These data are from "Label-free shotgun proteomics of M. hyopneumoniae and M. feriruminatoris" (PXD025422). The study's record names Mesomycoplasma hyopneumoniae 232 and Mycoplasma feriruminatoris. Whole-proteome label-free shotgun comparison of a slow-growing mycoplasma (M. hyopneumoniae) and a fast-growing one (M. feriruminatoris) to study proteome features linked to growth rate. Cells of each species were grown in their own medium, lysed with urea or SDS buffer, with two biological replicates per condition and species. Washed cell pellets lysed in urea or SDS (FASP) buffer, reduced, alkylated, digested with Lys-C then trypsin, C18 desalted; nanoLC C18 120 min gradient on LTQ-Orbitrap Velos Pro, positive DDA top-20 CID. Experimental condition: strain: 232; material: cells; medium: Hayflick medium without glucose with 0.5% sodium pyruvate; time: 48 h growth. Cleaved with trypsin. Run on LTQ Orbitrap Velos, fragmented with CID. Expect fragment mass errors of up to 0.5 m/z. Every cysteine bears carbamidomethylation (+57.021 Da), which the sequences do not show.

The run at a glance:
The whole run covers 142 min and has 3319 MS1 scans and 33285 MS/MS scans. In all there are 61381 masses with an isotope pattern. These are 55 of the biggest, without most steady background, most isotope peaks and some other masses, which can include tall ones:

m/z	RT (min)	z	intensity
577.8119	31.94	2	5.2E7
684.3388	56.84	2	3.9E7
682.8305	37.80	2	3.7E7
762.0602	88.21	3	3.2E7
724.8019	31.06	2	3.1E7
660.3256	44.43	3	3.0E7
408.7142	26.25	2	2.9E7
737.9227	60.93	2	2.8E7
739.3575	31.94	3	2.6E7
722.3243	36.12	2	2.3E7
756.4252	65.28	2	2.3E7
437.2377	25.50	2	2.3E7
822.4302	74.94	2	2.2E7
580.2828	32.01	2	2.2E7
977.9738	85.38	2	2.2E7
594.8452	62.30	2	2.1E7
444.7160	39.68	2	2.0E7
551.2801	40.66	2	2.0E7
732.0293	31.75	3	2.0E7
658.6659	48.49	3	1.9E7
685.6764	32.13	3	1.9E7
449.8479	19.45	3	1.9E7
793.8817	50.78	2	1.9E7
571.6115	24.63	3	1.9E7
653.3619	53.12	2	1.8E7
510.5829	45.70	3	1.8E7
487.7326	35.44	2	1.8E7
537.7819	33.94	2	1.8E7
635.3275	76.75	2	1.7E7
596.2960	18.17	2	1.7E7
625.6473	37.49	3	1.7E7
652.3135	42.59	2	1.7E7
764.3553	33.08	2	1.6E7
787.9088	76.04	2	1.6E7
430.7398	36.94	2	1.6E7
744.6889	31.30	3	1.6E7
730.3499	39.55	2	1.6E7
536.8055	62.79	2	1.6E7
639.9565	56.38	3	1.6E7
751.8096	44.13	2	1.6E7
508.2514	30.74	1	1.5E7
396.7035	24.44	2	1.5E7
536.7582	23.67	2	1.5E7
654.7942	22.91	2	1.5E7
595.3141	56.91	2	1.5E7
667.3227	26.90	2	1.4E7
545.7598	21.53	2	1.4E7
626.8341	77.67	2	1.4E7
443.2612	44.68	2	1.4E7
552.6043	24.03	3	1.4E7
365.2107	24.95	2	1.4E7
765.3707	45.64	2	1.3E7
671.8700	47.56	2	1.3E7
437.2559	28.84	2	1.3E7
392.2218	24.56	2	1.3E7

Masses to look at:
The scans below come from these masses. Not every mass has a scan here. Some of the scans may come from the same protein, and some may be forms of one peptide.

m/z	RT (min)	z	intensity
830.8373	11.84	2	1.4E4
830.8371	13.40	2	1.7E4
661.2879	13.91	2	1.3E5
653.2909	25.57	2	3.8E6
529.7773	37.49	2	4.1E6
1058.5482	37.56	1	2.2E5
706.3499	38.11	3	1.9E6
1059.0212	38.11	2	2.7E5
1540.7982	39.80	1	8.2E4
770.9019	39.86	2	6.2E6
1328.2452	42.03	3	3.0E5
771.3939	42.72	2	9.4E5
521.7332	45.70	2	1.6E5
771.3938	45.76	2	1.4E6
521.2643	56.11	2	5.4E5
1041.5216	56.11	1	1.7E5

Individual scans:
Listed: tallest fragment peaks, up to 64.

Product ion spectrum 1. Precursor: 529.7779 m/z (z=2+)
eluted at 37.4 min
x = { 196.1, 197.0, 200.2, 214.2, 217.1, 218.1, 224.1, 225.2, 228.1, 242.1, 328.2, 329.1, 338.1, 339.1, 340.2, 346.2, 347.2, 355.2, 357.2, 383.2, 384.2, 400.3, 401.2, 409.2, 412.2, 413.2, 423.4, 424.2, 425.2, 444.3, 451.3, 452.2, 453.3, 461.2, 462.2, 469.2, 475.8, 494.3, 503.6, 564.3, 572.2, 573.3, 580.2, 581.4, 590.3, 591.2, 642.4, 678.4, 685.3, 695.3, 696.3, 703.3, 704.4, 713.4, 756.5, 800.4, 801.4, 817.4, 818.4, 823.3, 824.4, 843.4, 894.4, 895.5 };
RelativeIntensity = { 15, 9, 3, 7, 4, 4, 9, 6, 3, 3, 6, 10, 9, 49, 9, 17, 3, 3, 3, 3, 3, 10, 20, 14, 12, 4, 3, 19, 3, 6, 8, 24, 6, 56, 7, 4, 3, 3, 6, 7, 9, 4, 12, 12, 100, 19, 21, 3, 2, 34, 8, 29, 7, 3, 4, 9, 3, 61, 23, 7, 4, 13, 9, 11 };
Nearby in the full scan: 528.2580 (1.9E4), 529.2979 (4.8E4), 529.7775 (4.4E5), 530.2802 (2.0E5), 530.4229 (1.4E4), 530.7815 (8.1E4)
Best hit: QINLEDQAK [99%]
Labelled peaks:
| m/z | ion |
|---|---|
| 218.1 | y2 |
| 346.2 | y3 |
| 461.2 | y4 |
| 590.3 | y5 |
| 703.3 | y6 |
| 817.4 | y7 |
| 409.2 | y7^2 |
| 242.1 | b2 |
| 469.2 | b4 |
| 713.4 | b6 |
| 200.2 | y2-H2O |
| 329.1 | y3-NH3 |
| 572.2 | y5-H2O |
| 400.3 | y7-H2O^2 |
| 224.1 | b2-H2O |
| 338.1 | b3-H2O |
| 339.1 | b3-NH3 |
| 451.3 | b4-H2O |
| 452.2 | b4-NH3 |
| 580.2 | b5-H2O |
| 581.4 | b5-NH3 |
| 695.3 | b6-H2O |
| 823.3 | b7-H2O |
| 894.4 | b8-H2O |
| 895.5 | b8-NH3 |
| 214.2 | a2 |
| 453.3 | b4-NH3 M+1 |
| 462.2 | y4 M+1 |
| 591.2 | y5 M+1 |
| 704.4 | y6 M+1 |
| 818.4 | y7 M+1 |

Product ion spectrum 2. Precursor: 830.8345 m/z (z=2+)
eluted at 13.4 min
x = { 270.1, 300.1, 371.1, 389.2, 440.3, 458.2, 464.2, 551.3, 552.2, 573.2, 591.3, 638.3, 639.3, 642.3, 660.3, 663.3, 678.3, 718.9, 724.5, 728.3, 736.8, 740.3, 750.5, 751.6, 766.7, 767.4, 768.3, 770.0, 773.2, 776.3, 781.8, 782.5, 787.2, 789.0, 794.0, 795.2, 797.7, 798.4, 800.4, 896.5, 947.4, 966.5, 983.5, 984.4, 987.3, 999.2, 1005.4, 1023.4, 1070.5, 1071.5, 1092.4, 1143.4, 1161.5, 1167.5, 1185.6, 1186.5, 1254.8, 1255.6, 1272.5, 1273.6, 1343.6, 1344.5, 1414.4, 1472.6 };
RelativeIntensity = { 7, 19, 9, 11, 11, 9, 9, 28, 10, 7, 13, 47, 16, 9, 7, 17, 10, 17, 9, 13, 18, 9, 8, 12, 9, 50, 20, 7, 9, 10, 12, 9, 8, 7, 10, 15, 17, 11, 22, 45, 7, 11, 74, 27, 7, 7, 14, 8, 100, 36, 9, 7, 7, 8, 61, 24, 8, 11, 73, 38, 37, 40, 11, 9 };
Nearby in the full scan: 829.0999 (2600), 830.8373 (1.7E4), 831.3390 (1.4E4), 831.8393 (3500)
Best hit: TSEASN[Deamidated]SSEESSSETK [99%]
Labelled peaks:
| m/z | ion |
|---|---|
| 464.2 | y4 |
| 551.3 | y5 |
| 638.3 | y6 |
| 767.4 | y7 |
| 896.5 | y8 |
| 983.5 | y9 |
| 1070.5 | y10 |
| 1185.6 | y11 |
| 1272.5 | y12 |
| 1343.6 | y13 |
| 1472.6 | y14 |
| 736.8 | y14^2 |
| 389.2 | b4 |
| 591.3 | b6 |
| 678.3 | b7 |
| 1023.4 | b10 |
| 750.5 | y7-NH3 |
| 966.5 | y9-NH3 |
| 1167.5 | y11-H2O |
| 1255.6 | y12-NH3 |
| 663.3 | y13-H2O^2 |
| 300.1 | b3-H2O |
| 371.1 | b4-H2O |
| 458.2 | b5-H2O |
| 573.2 | b6-H2O |
| 660.3 | b7-H2O |
| 1005.4 | b10-H2O |
| 1092.4 | b11-H2O |
| 552.2 | y5 M+1 |
| 639.3 | y6 M+1 |
| 768.3 | y7 M+1 |
| 984.4 | y9 M+1 |
| 1071.5 | y10 M+1 |
| 1186.5 | y11 M+1 |
| 1273.6 | y12 M+1 |

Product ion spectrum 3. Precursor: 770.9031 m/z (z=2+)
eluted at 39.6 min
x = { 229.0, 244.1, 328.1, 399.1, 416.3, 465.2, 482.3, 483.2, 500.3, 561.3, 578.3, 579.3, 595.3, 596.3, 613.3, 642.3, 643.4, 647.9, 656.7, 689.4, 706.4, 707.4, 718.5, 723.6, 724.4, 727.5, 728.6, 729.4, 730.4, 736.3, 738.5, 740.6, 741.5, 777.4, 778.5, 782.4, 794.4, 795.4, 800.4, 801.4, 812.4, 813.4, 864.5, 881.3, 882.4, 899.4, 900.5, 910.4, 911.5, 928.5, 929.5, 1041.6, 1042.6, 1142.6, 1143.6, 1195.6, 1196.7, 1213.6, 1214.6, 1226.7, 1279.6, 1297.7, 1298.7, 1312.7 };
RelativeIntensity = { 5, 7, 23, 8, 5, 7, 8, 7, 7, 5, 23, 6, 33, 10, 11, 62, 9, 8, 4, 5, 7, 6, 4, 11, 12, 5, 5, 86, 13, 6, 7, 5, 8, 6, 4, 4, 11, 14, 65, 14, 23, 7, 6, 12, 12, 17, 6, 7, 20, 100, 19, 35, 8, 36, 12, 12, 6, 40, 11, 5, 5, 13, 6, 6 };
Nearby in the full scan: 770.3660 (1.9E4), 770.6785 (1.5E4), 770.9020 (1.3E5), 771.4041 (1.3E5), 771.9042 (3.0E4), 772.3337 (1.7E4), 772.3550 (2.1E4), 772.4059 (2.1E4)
Best hit: NNVATIQASPETAPK [99%]
Labelled peaks:
| m/z | ion |
|---|---|
| 244.1 | y2 |
| 416.3 | y4 |
| 642.3 | y6 |
| 729.4 | y7 |
| 800.4 | y8 |
| 928.5 | y9 |
| 1041.6 | y10 |
| 1142.6 | y11 |
| 1213.6 | y12 |
| 1312.7 | y13 |
| 229.0 | b2 |
| 328.1 | b3 |
| 399.1 | b4 |
| 500.3 | b5 |
| 613.3 | b6 |
| 741.5 | b7 |
| 812.4 | b8 |
| 899.4 | b9 |
| 1226.7 | b12 |
| 1297.7 | b13 |
| 782.4 | y8-H2O |
| 910.4 | y9-H2O |
| 911.5 | y9-NH3 |
| 1195.6 | y12-H2O |
| 647.9 | y13-H2O^2 |
| 482.3 | b5-H2O |
| 595.3 | b6-H2O |
| 724.4 | b7-NH3 |
| 794.4 | b8-H2O |
| 795.4 | b8-NH3 |
| 882.4 | b9-NH3 |
| 1279.6 | b13-H2O |
| 643.4 | y6 M+1 |
| 730.4 | y7 M+1 |
| 801.4 | y8 M+1 |
| 813.4 | b8 M+1 |
| 900.5 | b9 M+1 |
| 929.5 | y9 M+1 |
| 1042.6 | y10 M+1 |
| 1143.6 | y11 M+1 |
| 1214.6 | y12 M+1 |
| 1298.7 | b13 M+1 |

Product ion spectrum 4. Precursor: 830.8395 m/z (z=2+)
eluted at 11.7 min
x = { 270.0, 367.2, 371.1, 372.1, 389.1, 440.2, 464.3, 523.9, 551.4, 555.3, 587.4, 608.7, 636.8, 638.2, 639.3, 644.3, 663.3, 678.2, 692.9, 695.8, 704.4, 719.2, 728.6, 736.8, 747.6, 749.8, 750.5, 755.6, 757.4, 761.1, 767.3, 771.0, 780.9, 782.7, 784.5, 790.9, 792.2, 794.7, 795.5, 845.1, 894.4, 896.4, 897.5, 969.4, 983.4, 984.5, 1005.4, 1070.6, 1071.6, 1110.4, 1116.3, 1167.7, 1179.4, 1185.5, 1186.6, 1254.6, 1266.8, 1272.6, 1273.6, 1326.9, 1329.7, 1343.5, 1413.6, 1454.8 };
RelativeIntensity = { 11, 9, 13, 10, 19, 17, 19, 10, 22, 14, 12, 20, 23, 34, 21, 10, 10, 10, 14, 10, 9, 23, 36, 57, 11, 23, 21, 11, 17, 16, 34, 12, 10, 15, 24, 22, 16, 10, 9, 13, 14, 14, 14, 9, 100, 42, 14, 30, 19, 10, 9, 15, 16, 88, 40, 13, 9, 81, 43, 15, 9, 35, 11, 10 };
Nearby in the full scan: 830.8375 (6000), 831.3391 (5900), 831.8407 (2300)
Same precursor as scan 2, but 2 min earlier. Shared peaks include that scan's y7, y8, y9, y10, y11, y12, y13 and y14^2.
Best hit: TSEASN[Deamidated]SSEESSSETK [98%]
Labelled peaks:
| m/z | ion |
|---|---|
| 464.3 | y4 |
| 551.4 | y5 |
| 638.2 | y6 |
| 767.3 | y7 |
| 896.4 | y8 |
| 983.4 | y9 |
| 1070.6 | y10 |
| 1185.5 | y11 |
| 1272.6 | y12 |
| 636.8 | y12^2 |
| 1343.5 | y13 |
| 736.8 | y14^2 |
| 389.1 | b4 |
| 678.2 | b7 |
| 894.4 | b9 |
| 1110.4 | b11 |
| 1413.6 | b14 |
| 371.1 | b4-H2O |
| 1005.4 | b10-H2O |
| 1179.4 | b12-H2O |
| 984.5 | y9 M+1 |
| 1071.6 | y10 M+1 |
| 1186.6 | y11 M+1 |
| 1273.6 | y12 M+1 |

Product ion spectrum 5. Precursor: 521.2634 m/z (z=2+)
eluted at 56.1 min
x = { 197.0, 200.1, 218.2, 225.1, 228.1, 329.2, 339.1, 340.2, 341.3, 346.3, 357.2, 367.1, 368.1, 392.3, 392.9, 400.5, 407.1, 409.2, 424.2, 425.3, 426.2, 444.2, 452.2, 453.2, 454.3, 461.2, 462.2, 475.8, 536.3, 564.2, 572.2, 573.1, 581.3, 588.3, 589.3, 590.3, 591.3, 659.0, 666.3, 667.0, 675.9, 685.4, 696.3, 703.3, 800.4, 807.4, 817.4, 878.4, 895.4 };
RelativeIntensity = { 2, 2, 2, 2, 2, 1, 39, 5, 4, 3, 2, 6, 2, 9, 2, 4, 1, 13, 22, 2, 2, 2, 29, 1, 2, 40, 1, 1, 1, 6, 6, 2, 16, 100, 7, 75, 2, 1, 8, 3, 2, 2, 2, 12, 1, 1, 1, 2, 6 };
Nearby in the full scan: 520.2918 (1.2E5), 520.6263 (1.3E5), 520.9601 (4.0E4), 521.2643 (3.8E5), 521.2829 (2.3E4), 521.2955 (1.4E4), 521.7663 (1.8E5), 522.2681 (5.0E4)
Compared with scan 1, the neutral mass is about 17.03 Da lighter. The peaks in common include that scan's y2, y3, y4, y5, y6 and y7^2. Shifted by that mass: scan 1's b2 to 225.1, b4 to 452.2, b6 to 696.3.
Best hit: [Gln->pyro-Glu]-QINLEDQAK [99%]
Labelled peaks:
| m/z | ion |
|---|---|
| 218.2 | y2 |
| 346.3 | y3 |
| 461.2 | y4 |
| 590.3 | y5 |
| 703.3 | y6 |
| 409.2 | y7^2 |
| 225.1 | b2 |
| 339.1 | b3 |
| 452.2 | b4 |
| 581.3 | b5 |
| 696.3 | b6 |
| 895.4 | b8 |
| 444.2 | y4-NH3 |
| 572.2 | y5-H2O |
| 564.2 | b5-NH3 |
| 197.0 | a2 |
| 424.2 | a4 |
| 453.2 | b4 M+1 |
| 462.2 | y4 M+1 |
| 573.1 | y5-H2O M+1 |
| 591.3 | y5 M+1 |

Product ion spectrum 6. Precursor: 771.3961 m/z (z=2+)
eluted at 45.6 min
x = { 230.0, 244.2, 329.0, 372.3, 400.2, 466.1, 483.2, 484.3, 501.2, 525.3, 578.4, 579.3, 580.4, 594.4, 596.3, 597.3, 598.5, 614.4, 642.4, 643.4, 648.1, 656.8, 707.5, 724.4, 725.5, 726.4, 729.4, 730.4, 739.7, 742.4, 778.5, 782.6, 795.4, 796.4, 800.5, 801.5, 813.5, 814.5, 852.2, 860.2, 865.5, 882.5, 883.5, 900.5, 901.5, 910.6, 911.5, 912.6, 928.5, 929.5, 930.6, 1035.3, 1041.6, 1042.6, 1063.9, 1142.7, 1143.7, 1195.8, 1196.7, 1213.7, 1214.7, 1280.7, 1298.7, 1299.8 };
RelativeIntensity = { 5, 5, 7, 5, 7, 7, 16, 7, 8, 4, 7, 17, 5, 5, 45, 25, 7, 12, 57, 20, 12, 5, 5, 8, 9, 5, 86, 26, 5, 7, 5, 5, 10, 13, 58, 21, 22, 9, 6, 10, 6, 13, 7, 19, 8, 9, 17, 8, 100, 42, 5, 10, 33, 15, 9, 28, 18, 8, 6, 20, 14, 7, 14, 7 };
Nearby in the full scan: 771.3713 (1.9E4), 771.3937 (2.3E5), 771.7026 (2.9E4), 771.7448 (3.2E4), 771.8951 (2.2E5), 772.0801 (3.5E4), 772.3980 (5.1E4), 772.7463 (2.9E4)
Compared with scan 3, the neutral mass is about 0.99 Da heavier. Shared peaks include that scan's y2, y6, y7, y8, y9, y10, y11 and y12.
Best hit: N[Deamidated]NVATIQASPETAPK [55%]; or NN[Deamidated]VATIQASPETAPK [45%]
Localization is not certain.
Labelled peaks for the first candidate:
| m/z | ion |
|---|---|
| 244.2 | y2 |
| 642.4 | y6 |
| 729.4 | y7 |
| 800.5 | y8 |
| 928.5 | y9 |
| 1041.6 | y10 |
| 1142.7 | y11 |
| 1213.7 | y12 |
| 230.0 | b2 |
| 400.2 | b4 |
| 501.2 | b5 |
| 614.4 | b6 |
| 742.4 | b7 |
| 813.5 | b8 |
| 900.5 | b9 |
| 1298.7 | b13 |
| 782.6 | y8-H2O |
| 911.5 | y9-NH3 |
| 1195.8 | y12-H2O |
| 648.1 | y13-H2O^2 |
| 483.2 | b5-H2O |
| 596.3 | b6-H2O |
| 724.4 | b7-H2O |
| 725.5 | b7-NH3 |
| 795.4 | b8-H2O |
| 796.4 | b8-NH3 |
| 882.5 | b9-H2O |
| 1280.7 | b13-H2O |
| 372.3 | a4 |
| 643.4 | y6 M+1 |
| 726.4 | b7-NH3 M+1 |
| 730.4 | y7 M+1 |
| 801.5 | y8 M+1 |
| 814.5 | b8 M+1 |
| 901.5 | b9 M+1 |
| 912.6 | y9-NH3 M+1 |
| 929.5 | y9 M+1 |
| 1042.6 | y10 M+1 |
| 1143.7 | y11 M+1 |
| 1214.7 | y12 M+1 |
| 1299.8 | b13 M+1 |

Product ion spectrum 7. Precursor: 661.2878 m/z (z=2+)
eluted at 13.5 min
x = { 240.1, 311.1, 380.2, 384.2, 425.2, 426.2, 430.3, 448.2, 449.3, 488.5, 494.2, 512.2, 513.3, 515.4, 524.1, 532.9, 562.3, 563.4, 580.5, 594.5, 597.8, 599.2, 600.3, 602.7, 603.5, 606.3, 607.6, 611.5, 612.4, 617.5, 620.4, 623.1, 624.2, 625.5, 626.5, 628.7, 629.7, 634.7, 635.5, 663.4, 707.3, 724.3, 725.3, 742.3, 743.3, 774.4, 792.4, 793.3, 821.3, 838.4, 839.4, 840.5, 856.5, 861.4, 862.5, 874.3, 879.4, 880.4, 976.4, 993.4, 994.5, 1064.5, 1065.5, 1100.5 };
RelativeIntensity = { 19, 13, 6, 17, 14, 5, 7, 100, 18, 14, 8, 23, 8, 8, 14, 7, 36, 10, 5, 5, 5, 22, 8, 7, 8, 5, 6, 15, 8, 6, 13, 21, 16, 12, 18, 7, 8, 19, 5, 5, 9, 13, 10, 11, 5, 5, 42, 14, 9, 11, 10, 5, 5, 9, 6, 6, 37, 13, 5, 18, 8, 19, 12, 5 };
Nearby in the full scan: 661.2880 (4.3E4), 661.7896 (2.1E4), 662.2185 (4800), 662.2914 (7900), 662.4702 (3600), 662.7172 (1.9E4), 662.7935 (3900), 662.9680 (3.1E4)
Best hit: EQANSETNPM[Oxidation]GK [99%]
Labelled peaks:
| m/z | ion |
|---|---|
| 448.2 | y4 |
| 562.3 | y5 |
| 663.4 | y6 |
| 792.4 | y7 |
| 879.4 | y8 |
| 993.4 | y9 |
| 1064.5 | y10 |
| 532.9 | y10^2 |
| 874.3 | b8 |
| 430.3 | y4-H2O |
| 774.4 | y7-H2O |
| 861.4 | y8-H2O |
| 976.4 | y9-NH3 |
| 240.1 | b2-H2O |
| 311.1 | b3-H2O |
| 425.2 | b4-H2O |
| 512.2 | b5-H2O |
| 742.3 | b7-H2O |
| 856.5 | b8-H2O |
| 1100.5 | b10-H2O |
| 449.3 | y4 M+1 |
| 563.4 | y5 M+1 |
| 793.3 | y7 M+1 |
| 862.5 | y8-H2O M+1 |
| 880.4 | y8 M+1 |
| 994.5 | y9 M+1 |
| 1065.5 | y10 M+1 |

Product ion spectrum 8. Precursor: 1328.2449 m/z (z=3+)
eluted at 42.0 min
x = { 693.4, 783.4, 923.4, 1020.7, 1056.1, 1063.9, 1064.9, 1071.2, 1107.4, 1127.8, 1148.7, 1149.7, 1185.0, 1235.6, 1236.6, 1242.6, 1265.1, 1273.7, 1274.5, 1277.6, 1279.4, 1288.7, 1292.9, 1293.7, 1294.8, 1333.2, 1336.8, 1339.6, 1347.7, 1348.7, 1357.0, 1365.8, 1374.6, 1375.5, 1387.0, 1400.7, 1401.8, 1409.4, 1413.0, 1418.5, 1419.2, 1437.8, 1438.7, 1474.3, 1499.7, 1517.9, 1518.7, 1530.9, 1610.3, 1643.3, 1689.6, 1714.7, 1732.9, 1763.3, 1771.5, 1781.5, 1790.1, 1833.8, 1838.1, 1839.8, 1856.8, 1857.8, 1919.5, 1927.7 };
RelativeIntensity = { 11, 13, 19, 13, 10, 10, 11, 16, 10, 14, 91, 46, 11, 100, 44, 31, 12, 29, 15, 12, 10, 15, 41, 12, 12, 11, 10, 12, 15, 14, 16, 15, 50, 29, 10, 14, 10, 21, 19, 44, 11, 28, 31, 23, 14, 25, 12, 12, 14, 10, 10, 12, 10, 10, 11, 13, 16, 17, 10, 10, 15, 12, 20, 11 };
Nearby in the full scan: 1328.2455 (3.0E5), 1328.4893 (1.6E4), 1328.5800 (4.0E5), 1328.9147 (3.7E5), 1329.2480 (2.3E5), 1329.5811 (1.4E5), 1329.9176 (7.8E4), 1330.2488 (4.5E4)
Best hit: TTTTNSNTQSSSTSTN[Deamidated]NQSSN[Deamidated]GSQQMASPQTESSLSTAK [50%]; or TTTTNSNTQSSSTSTNN[Deamidated]QSSN[Deamidated]GSQQMASPQTESSLSTAK [25%]; or TTTTNSNTQSSSTSTNNQ[Deamidated]SSN[Deamidated]GSQQMASPQTESSLSTAK [5%]
Localization is not certain.
Labelled peaks for the first candidate:
| m/z | ion |
|---|---|
| 693.4 | y7 |
| 923.4 | y9 |
| 1148.7 | y11 |
| 1235.6 | y12 |
| 1437.8 | y14 |
| 783.4 | y15^2 |
| 1838.1 | y18 |
| 1020.7 | y20^2 |
| 1185.0 | y23^2 |
| 1242.6 | y24^2 |
| 1292.9 | y25^2 |
| 1336.8 | y26^2 |
| 1474.3 | y29^2 |
| 1517.9 | y30^2 |
| 1790.1 | y35^2 |
| 1499.7 | b15 |
| 1856.8 | b18 |
| 1273.7 | b25^2 |
| 1374.6 | b27^2 |
| 1418.5 | b28^2 |
| 1530.9 | b30^2 |
| 1288.7 | y13-H2O |
| 1839.8 | b18-NH3 |
| 1689.6 | y33^2 or b33^2 |
| 1732.9 | y34^2 or b34^2 |
| 1149.7 | y11 M+1 |
| 1236.6 | y12 M+1 |
| 1438.7 | y14 M+1 |
| 1857.8 | b18 M+1 |

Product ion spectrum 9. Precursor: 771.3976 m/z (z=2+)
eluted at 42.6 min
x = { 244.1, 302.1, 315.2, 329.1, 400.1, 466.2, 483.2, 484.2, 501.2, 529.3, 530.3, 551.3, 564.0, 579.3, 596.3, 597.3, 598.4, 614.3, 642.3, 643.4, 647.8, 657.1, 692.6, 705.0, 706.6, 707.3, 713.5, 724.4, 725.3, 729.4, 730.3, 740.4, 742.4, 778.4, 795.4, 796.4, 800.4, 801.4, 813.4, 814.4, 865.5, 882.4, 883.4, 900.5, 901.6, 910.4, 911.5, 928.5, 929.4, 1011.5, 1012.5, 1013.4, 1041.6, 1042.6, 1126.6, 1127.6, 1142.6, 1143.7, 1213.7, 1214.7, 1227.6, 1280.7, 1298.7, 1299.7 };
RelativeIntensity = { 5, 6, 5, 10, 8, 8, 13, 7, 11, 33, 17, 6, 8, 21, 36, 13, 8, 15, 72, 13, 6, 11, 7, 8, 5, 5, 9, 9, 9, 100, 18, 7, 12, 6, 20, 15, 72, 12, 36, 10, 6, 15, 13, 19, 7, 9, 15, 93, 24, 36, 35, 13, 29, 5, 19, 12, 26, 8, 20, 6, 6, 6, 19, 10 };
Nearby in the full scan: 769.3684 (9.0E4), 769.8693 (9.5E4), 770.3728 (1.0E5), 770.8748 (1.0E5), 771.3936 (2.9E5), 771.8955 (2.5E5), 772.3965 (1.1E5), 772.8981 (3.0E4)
Compared with scan 3, this peptide measures about 0.99 Da heavier. The peaks in common include that scan's y2, y6, y7, y8, y9, y10, y11 and y12.
Best hit: N[Deamidated]NVATIQASPETAPK [70%]; or NN[Deamidated]VATIQASPETAPK [25%]
Localization is not certain.
Labelled peaks for the first candidate:
| m/z | ion |
|---|---|
| 244.1 | y2 |
| 315.2 | y3 |
| 642.3 | y6 |
| 729.4 | y7 |
| 800.4 | y8 |
| 928.5 | y9 |
| 1041.6 | y10 |
| 1142.6 | y11 |
| 1213.7 | y12 |
| 657.1 | y13^2 |
| 329.1 | b3 |
| 400.1 | b4 |
| 501.2 | b5 |
| 614.3 | b6 |
| 742.4 | b7 |
| 813.4 | b8 |
| 900.5 | b9 |
| 1126.6 | b11 |
| 1227.6 | b12 |
| 1298.7 | b13 |
| 910.4 | y9-H2O |
| 911.5 | y9-NH3 |
| 647.8 | y13-H2O^2 |
| 705.0 | y14-H2O^2 |
| 483.2 | b5-H2O |
| 596.3 | b6-H2O |
| 724.4 | b7-H2O |
| 725.3 | b7-NH3 |
| 795.4 | b8-H2O |
| 882.4 | b9-H2O |
| 1280.7 | b13-H2O |
| 643.4 | y6 M+1 |
| 730.3 | y7 M+1 |
| 801.4 | y8 M+1 |
| 814.4 | b8 M+1 |
| 901.6 | b9 M+1 |
| 929.4 | y9 M+1 |
| 1042.6 | y10 M+1 |
| 1127.6 | b11 M+1 |
| 1143.7 | y11 M+1 |
| 1214.7 | y12 M+1 |
| 1299.7 | b13 M+1 |

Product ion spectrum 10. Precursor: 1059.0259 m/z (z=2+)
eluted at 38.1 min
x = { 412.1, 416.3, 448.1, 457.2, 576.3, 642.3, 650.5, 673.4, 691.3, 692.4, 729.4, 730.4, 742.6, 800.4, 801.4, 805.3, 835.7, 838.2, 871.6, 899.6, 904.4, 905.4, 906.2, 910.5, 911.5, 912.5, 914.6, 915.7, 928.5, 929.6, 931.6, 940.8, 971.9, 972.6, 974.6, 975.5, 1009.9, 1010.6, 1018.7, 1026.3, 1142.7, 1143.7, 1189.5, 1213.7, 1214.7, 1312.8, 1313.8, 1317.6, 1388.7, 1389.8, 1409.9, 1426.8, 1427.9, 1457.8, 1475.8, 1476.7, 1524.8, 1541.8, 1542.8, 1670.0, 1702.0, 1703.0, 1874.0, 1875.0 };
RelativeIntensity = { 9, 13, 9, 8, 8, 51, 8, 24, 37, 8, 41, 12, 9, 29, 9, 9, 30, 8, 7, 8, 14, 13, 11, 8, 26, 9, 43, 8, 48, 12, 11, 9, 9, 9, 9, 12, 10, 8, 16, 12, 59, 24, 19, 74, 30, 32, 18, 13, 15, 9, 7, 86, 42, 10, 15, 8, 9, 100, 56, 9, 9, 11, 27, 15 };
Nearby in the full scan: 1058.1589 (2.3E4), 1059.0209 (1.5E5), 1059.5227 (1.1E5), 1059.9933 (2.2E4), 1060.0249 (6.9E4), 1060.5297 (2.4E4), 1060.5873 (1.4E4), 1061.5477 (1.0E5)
Against scan 3, the neutral mass is about 576.25 Da heavier. Shared peaks include scan 3's y4, y6, y7, y8, y9, y11, y12 and y13. Moved by the same mass: that scan's b2 to 805.3 (b8 here), b3 to 904.4 (b9 here), b4 to 975.5 (b10 here), b6 to 1189.5 (b12 here), b7 to 1317.6 (b13 here).
Best hit: SSDSAKN[Deamidated]NVATIQASPETAPK [90%]; or SSDSAKNN[Deamidated]VATIQASPETAPK [5%]
Localization is not certain.
Labelled peaks for the first candidate:
| m/z | ion |
|---|---|
| 416.3 | y4 |
| 642.3 | y6 |
| 729.4 | y7 |
| 800.4 | y8 |
| 928.5 | y9 |
| 1142.7 | y11 |
| 1213.7 | y12 |
| 1312.8 | y13 |
| 1426.8 | y14 |
| 1541.8 | y15 |
| 1670.0 | y16 |
| 835.7 | y16^2 |
| 914.6 | y18^2 |
| 448.1 | b5 |
| 576.3 | b6 |
| 691.3 | b7 |
| 805.3 | b8 |
| 904.4 | b9 |
| 975.5 | b10 |
| 1189.5 | b12 |
| 1317.6 | b13 |
| 1388.7 | b14 |
| 1475.8 | b15 |
| 1702.0 | b17 |
| 1874.0 | b19 |
| 910.5 | y9-H2O |
| 911.5 | y9-NH3 |
| 1409.9 | y14-NH3 |
| 1524.8 | y15-NH3 |
| 673.4 | b7-H2O |
| 1457.8 | b15-H2O |
| 692.4 | b7 M+1 |
| 730.4 | y7 M+1 |
| 801.4 | y8 M+1 |
| 912.5 | y9-NH3 M+1 |
| 929.6 | y9 M+1 |
| 1143.7 | y11 M+1 |
| 1214.7 | y12 M+1 |
| 1313.8 | y13 M+1 |
| 1389.8 | b14 M+1 |
| 1427.9 | y14 M+1 |
| 1476.7 | b15 M+1 |
| 1542.8 | y15 M+1 |
| 1703.0 | b17 M+1 |
| 1875.0 | b19 M+1 |

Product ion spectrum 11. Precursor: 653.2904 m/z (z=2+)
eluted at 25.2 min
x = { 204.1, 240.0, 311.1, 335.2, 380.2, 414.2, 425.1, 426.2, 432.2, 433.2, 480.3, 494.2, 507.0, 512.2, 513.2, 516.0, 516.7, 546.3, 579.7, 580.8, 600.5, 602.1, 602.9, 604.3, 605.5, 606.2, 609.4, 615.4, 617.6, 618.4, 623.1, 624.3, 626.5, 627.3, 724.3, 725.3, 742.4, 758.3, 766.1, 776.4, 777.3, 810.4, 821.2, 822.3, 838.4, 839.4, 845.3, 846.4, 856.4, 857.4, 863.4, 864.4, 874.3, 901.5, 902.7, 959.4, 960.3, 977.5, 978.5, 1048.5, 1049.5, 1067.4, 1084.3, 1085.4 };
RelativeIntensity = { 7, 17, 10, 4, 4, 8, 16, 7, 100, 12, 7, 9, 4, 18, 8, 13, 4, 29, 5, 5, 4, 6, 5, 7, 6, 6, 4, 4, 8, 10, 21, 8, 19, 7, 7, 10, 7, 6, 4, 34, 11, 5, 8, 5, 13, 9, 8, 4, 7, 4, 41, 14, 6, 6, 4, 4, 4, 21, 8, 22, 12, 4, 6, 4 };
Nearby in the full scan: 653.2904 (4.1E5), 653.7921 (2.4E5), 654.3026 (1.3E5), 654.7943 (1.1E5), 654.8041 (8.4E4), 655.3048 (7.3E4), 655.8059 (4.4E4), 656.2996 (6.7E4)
Against scan 7, the neutral mass is about 15.99 Da lighter. The peaks in common include scan 7's b8. Moved by the same mass: that scan's y4 to 432.2, y5 to 546.3, y7 to 776.4, y8 to 863.4, y9 to 977.5.
Best hit: EQANSETNPMGK [99%]
Labelled peaks:
| m/z | ion |
|---|---|
| 204.1 | y2 |
| 335.2 | y3 |
| 432.2 | y4 |
| 546.3 | y5 |
| 776.4 | y7 |
| 863.4 | y8 |
| 977.5 | y9 |
| 1048.5 | y10 |
| 874.3 | b8 |
| 414.2 | y4-H2O |
| 758.3 | y7-H2O |
| 959.4 | y9-H2O |
| 960.3 | y9-NH3 |
| 516.0 | y10-H2O^2 |
| 240.0 | b2-H2O |
| 311.1 | b3-H2O |
| 425.1 | b4-H2O |
| 512.2 | b5-H2O |
| 742.4 | b7-H2O |
| 856.4 | b8-H2O |
| 1084.3 | b10-H2O |
| 433.2 | y4 M+1 |
| 777.3 | y7 M+1 |
| 864.4 | y8 M+1 |
| 978.5 | y9 M+1 |
| 1049.5 | y10 M+1 |

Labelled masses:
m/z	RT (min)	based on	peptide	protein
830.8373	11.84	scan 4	TSEASN[Deamidated]SSEESSSETK	p110
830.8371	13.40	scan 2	TSEASN[Deamidated]SSEESSSETK	p110
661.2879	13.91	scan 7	EQANSETNPM[Oxidation]GK	p110
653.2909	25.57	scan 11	EQANSETNPMGK	p110
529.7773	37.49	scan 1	QINLEDQAK	p110
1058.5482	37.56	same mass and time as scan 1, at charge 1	QINLEDQAK	p110
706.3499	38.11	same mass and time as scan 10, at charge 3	SSDSAKN[Deamidated]NVATIQASPETAPK (site uncertain)	p110
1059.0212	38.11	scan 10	SSDSAKN[Deamidated]NVATIQASPETAPK (site uncertain)	p110
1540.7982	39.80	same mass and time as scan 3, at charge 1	NNVATIQASPETAPK	p110
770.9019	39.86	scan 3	NNVATIQASPETAPK	p110
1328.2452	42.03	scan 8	TTTTNSNTQSSSTSTN[Deamidated]NQSSN[Deamidated]GSQQMASPQTESSLSTAK (only a guess)	p110, if the peptide is right
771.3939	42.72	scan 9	N[Deamidated]NVATIQASPETAPK (site uncertain)	p110
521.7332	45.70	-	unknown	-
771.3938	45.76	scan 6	N[Deamidated]NVATIQASPETAPK (site uncertain)	p110
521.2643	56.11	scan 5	[Gln->pyro-Glu]-QINLEDQAK	p110
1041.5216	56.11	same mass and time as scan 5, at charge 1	[Gln->pyro-Glu]-QINLEDQAK	p110

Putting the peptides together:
- Scans 1, 2, 3, 4, 5, 6, 7, 9, 10 and 11: 5 peptides of P110 membrane protein (p110, Q600G1, Mesomycoplasma hyopneumoniae). These scans cover residues 500-520, 560-575, 579-590 and 603-611 of its 1410 residues. Scan 8 may belong here too.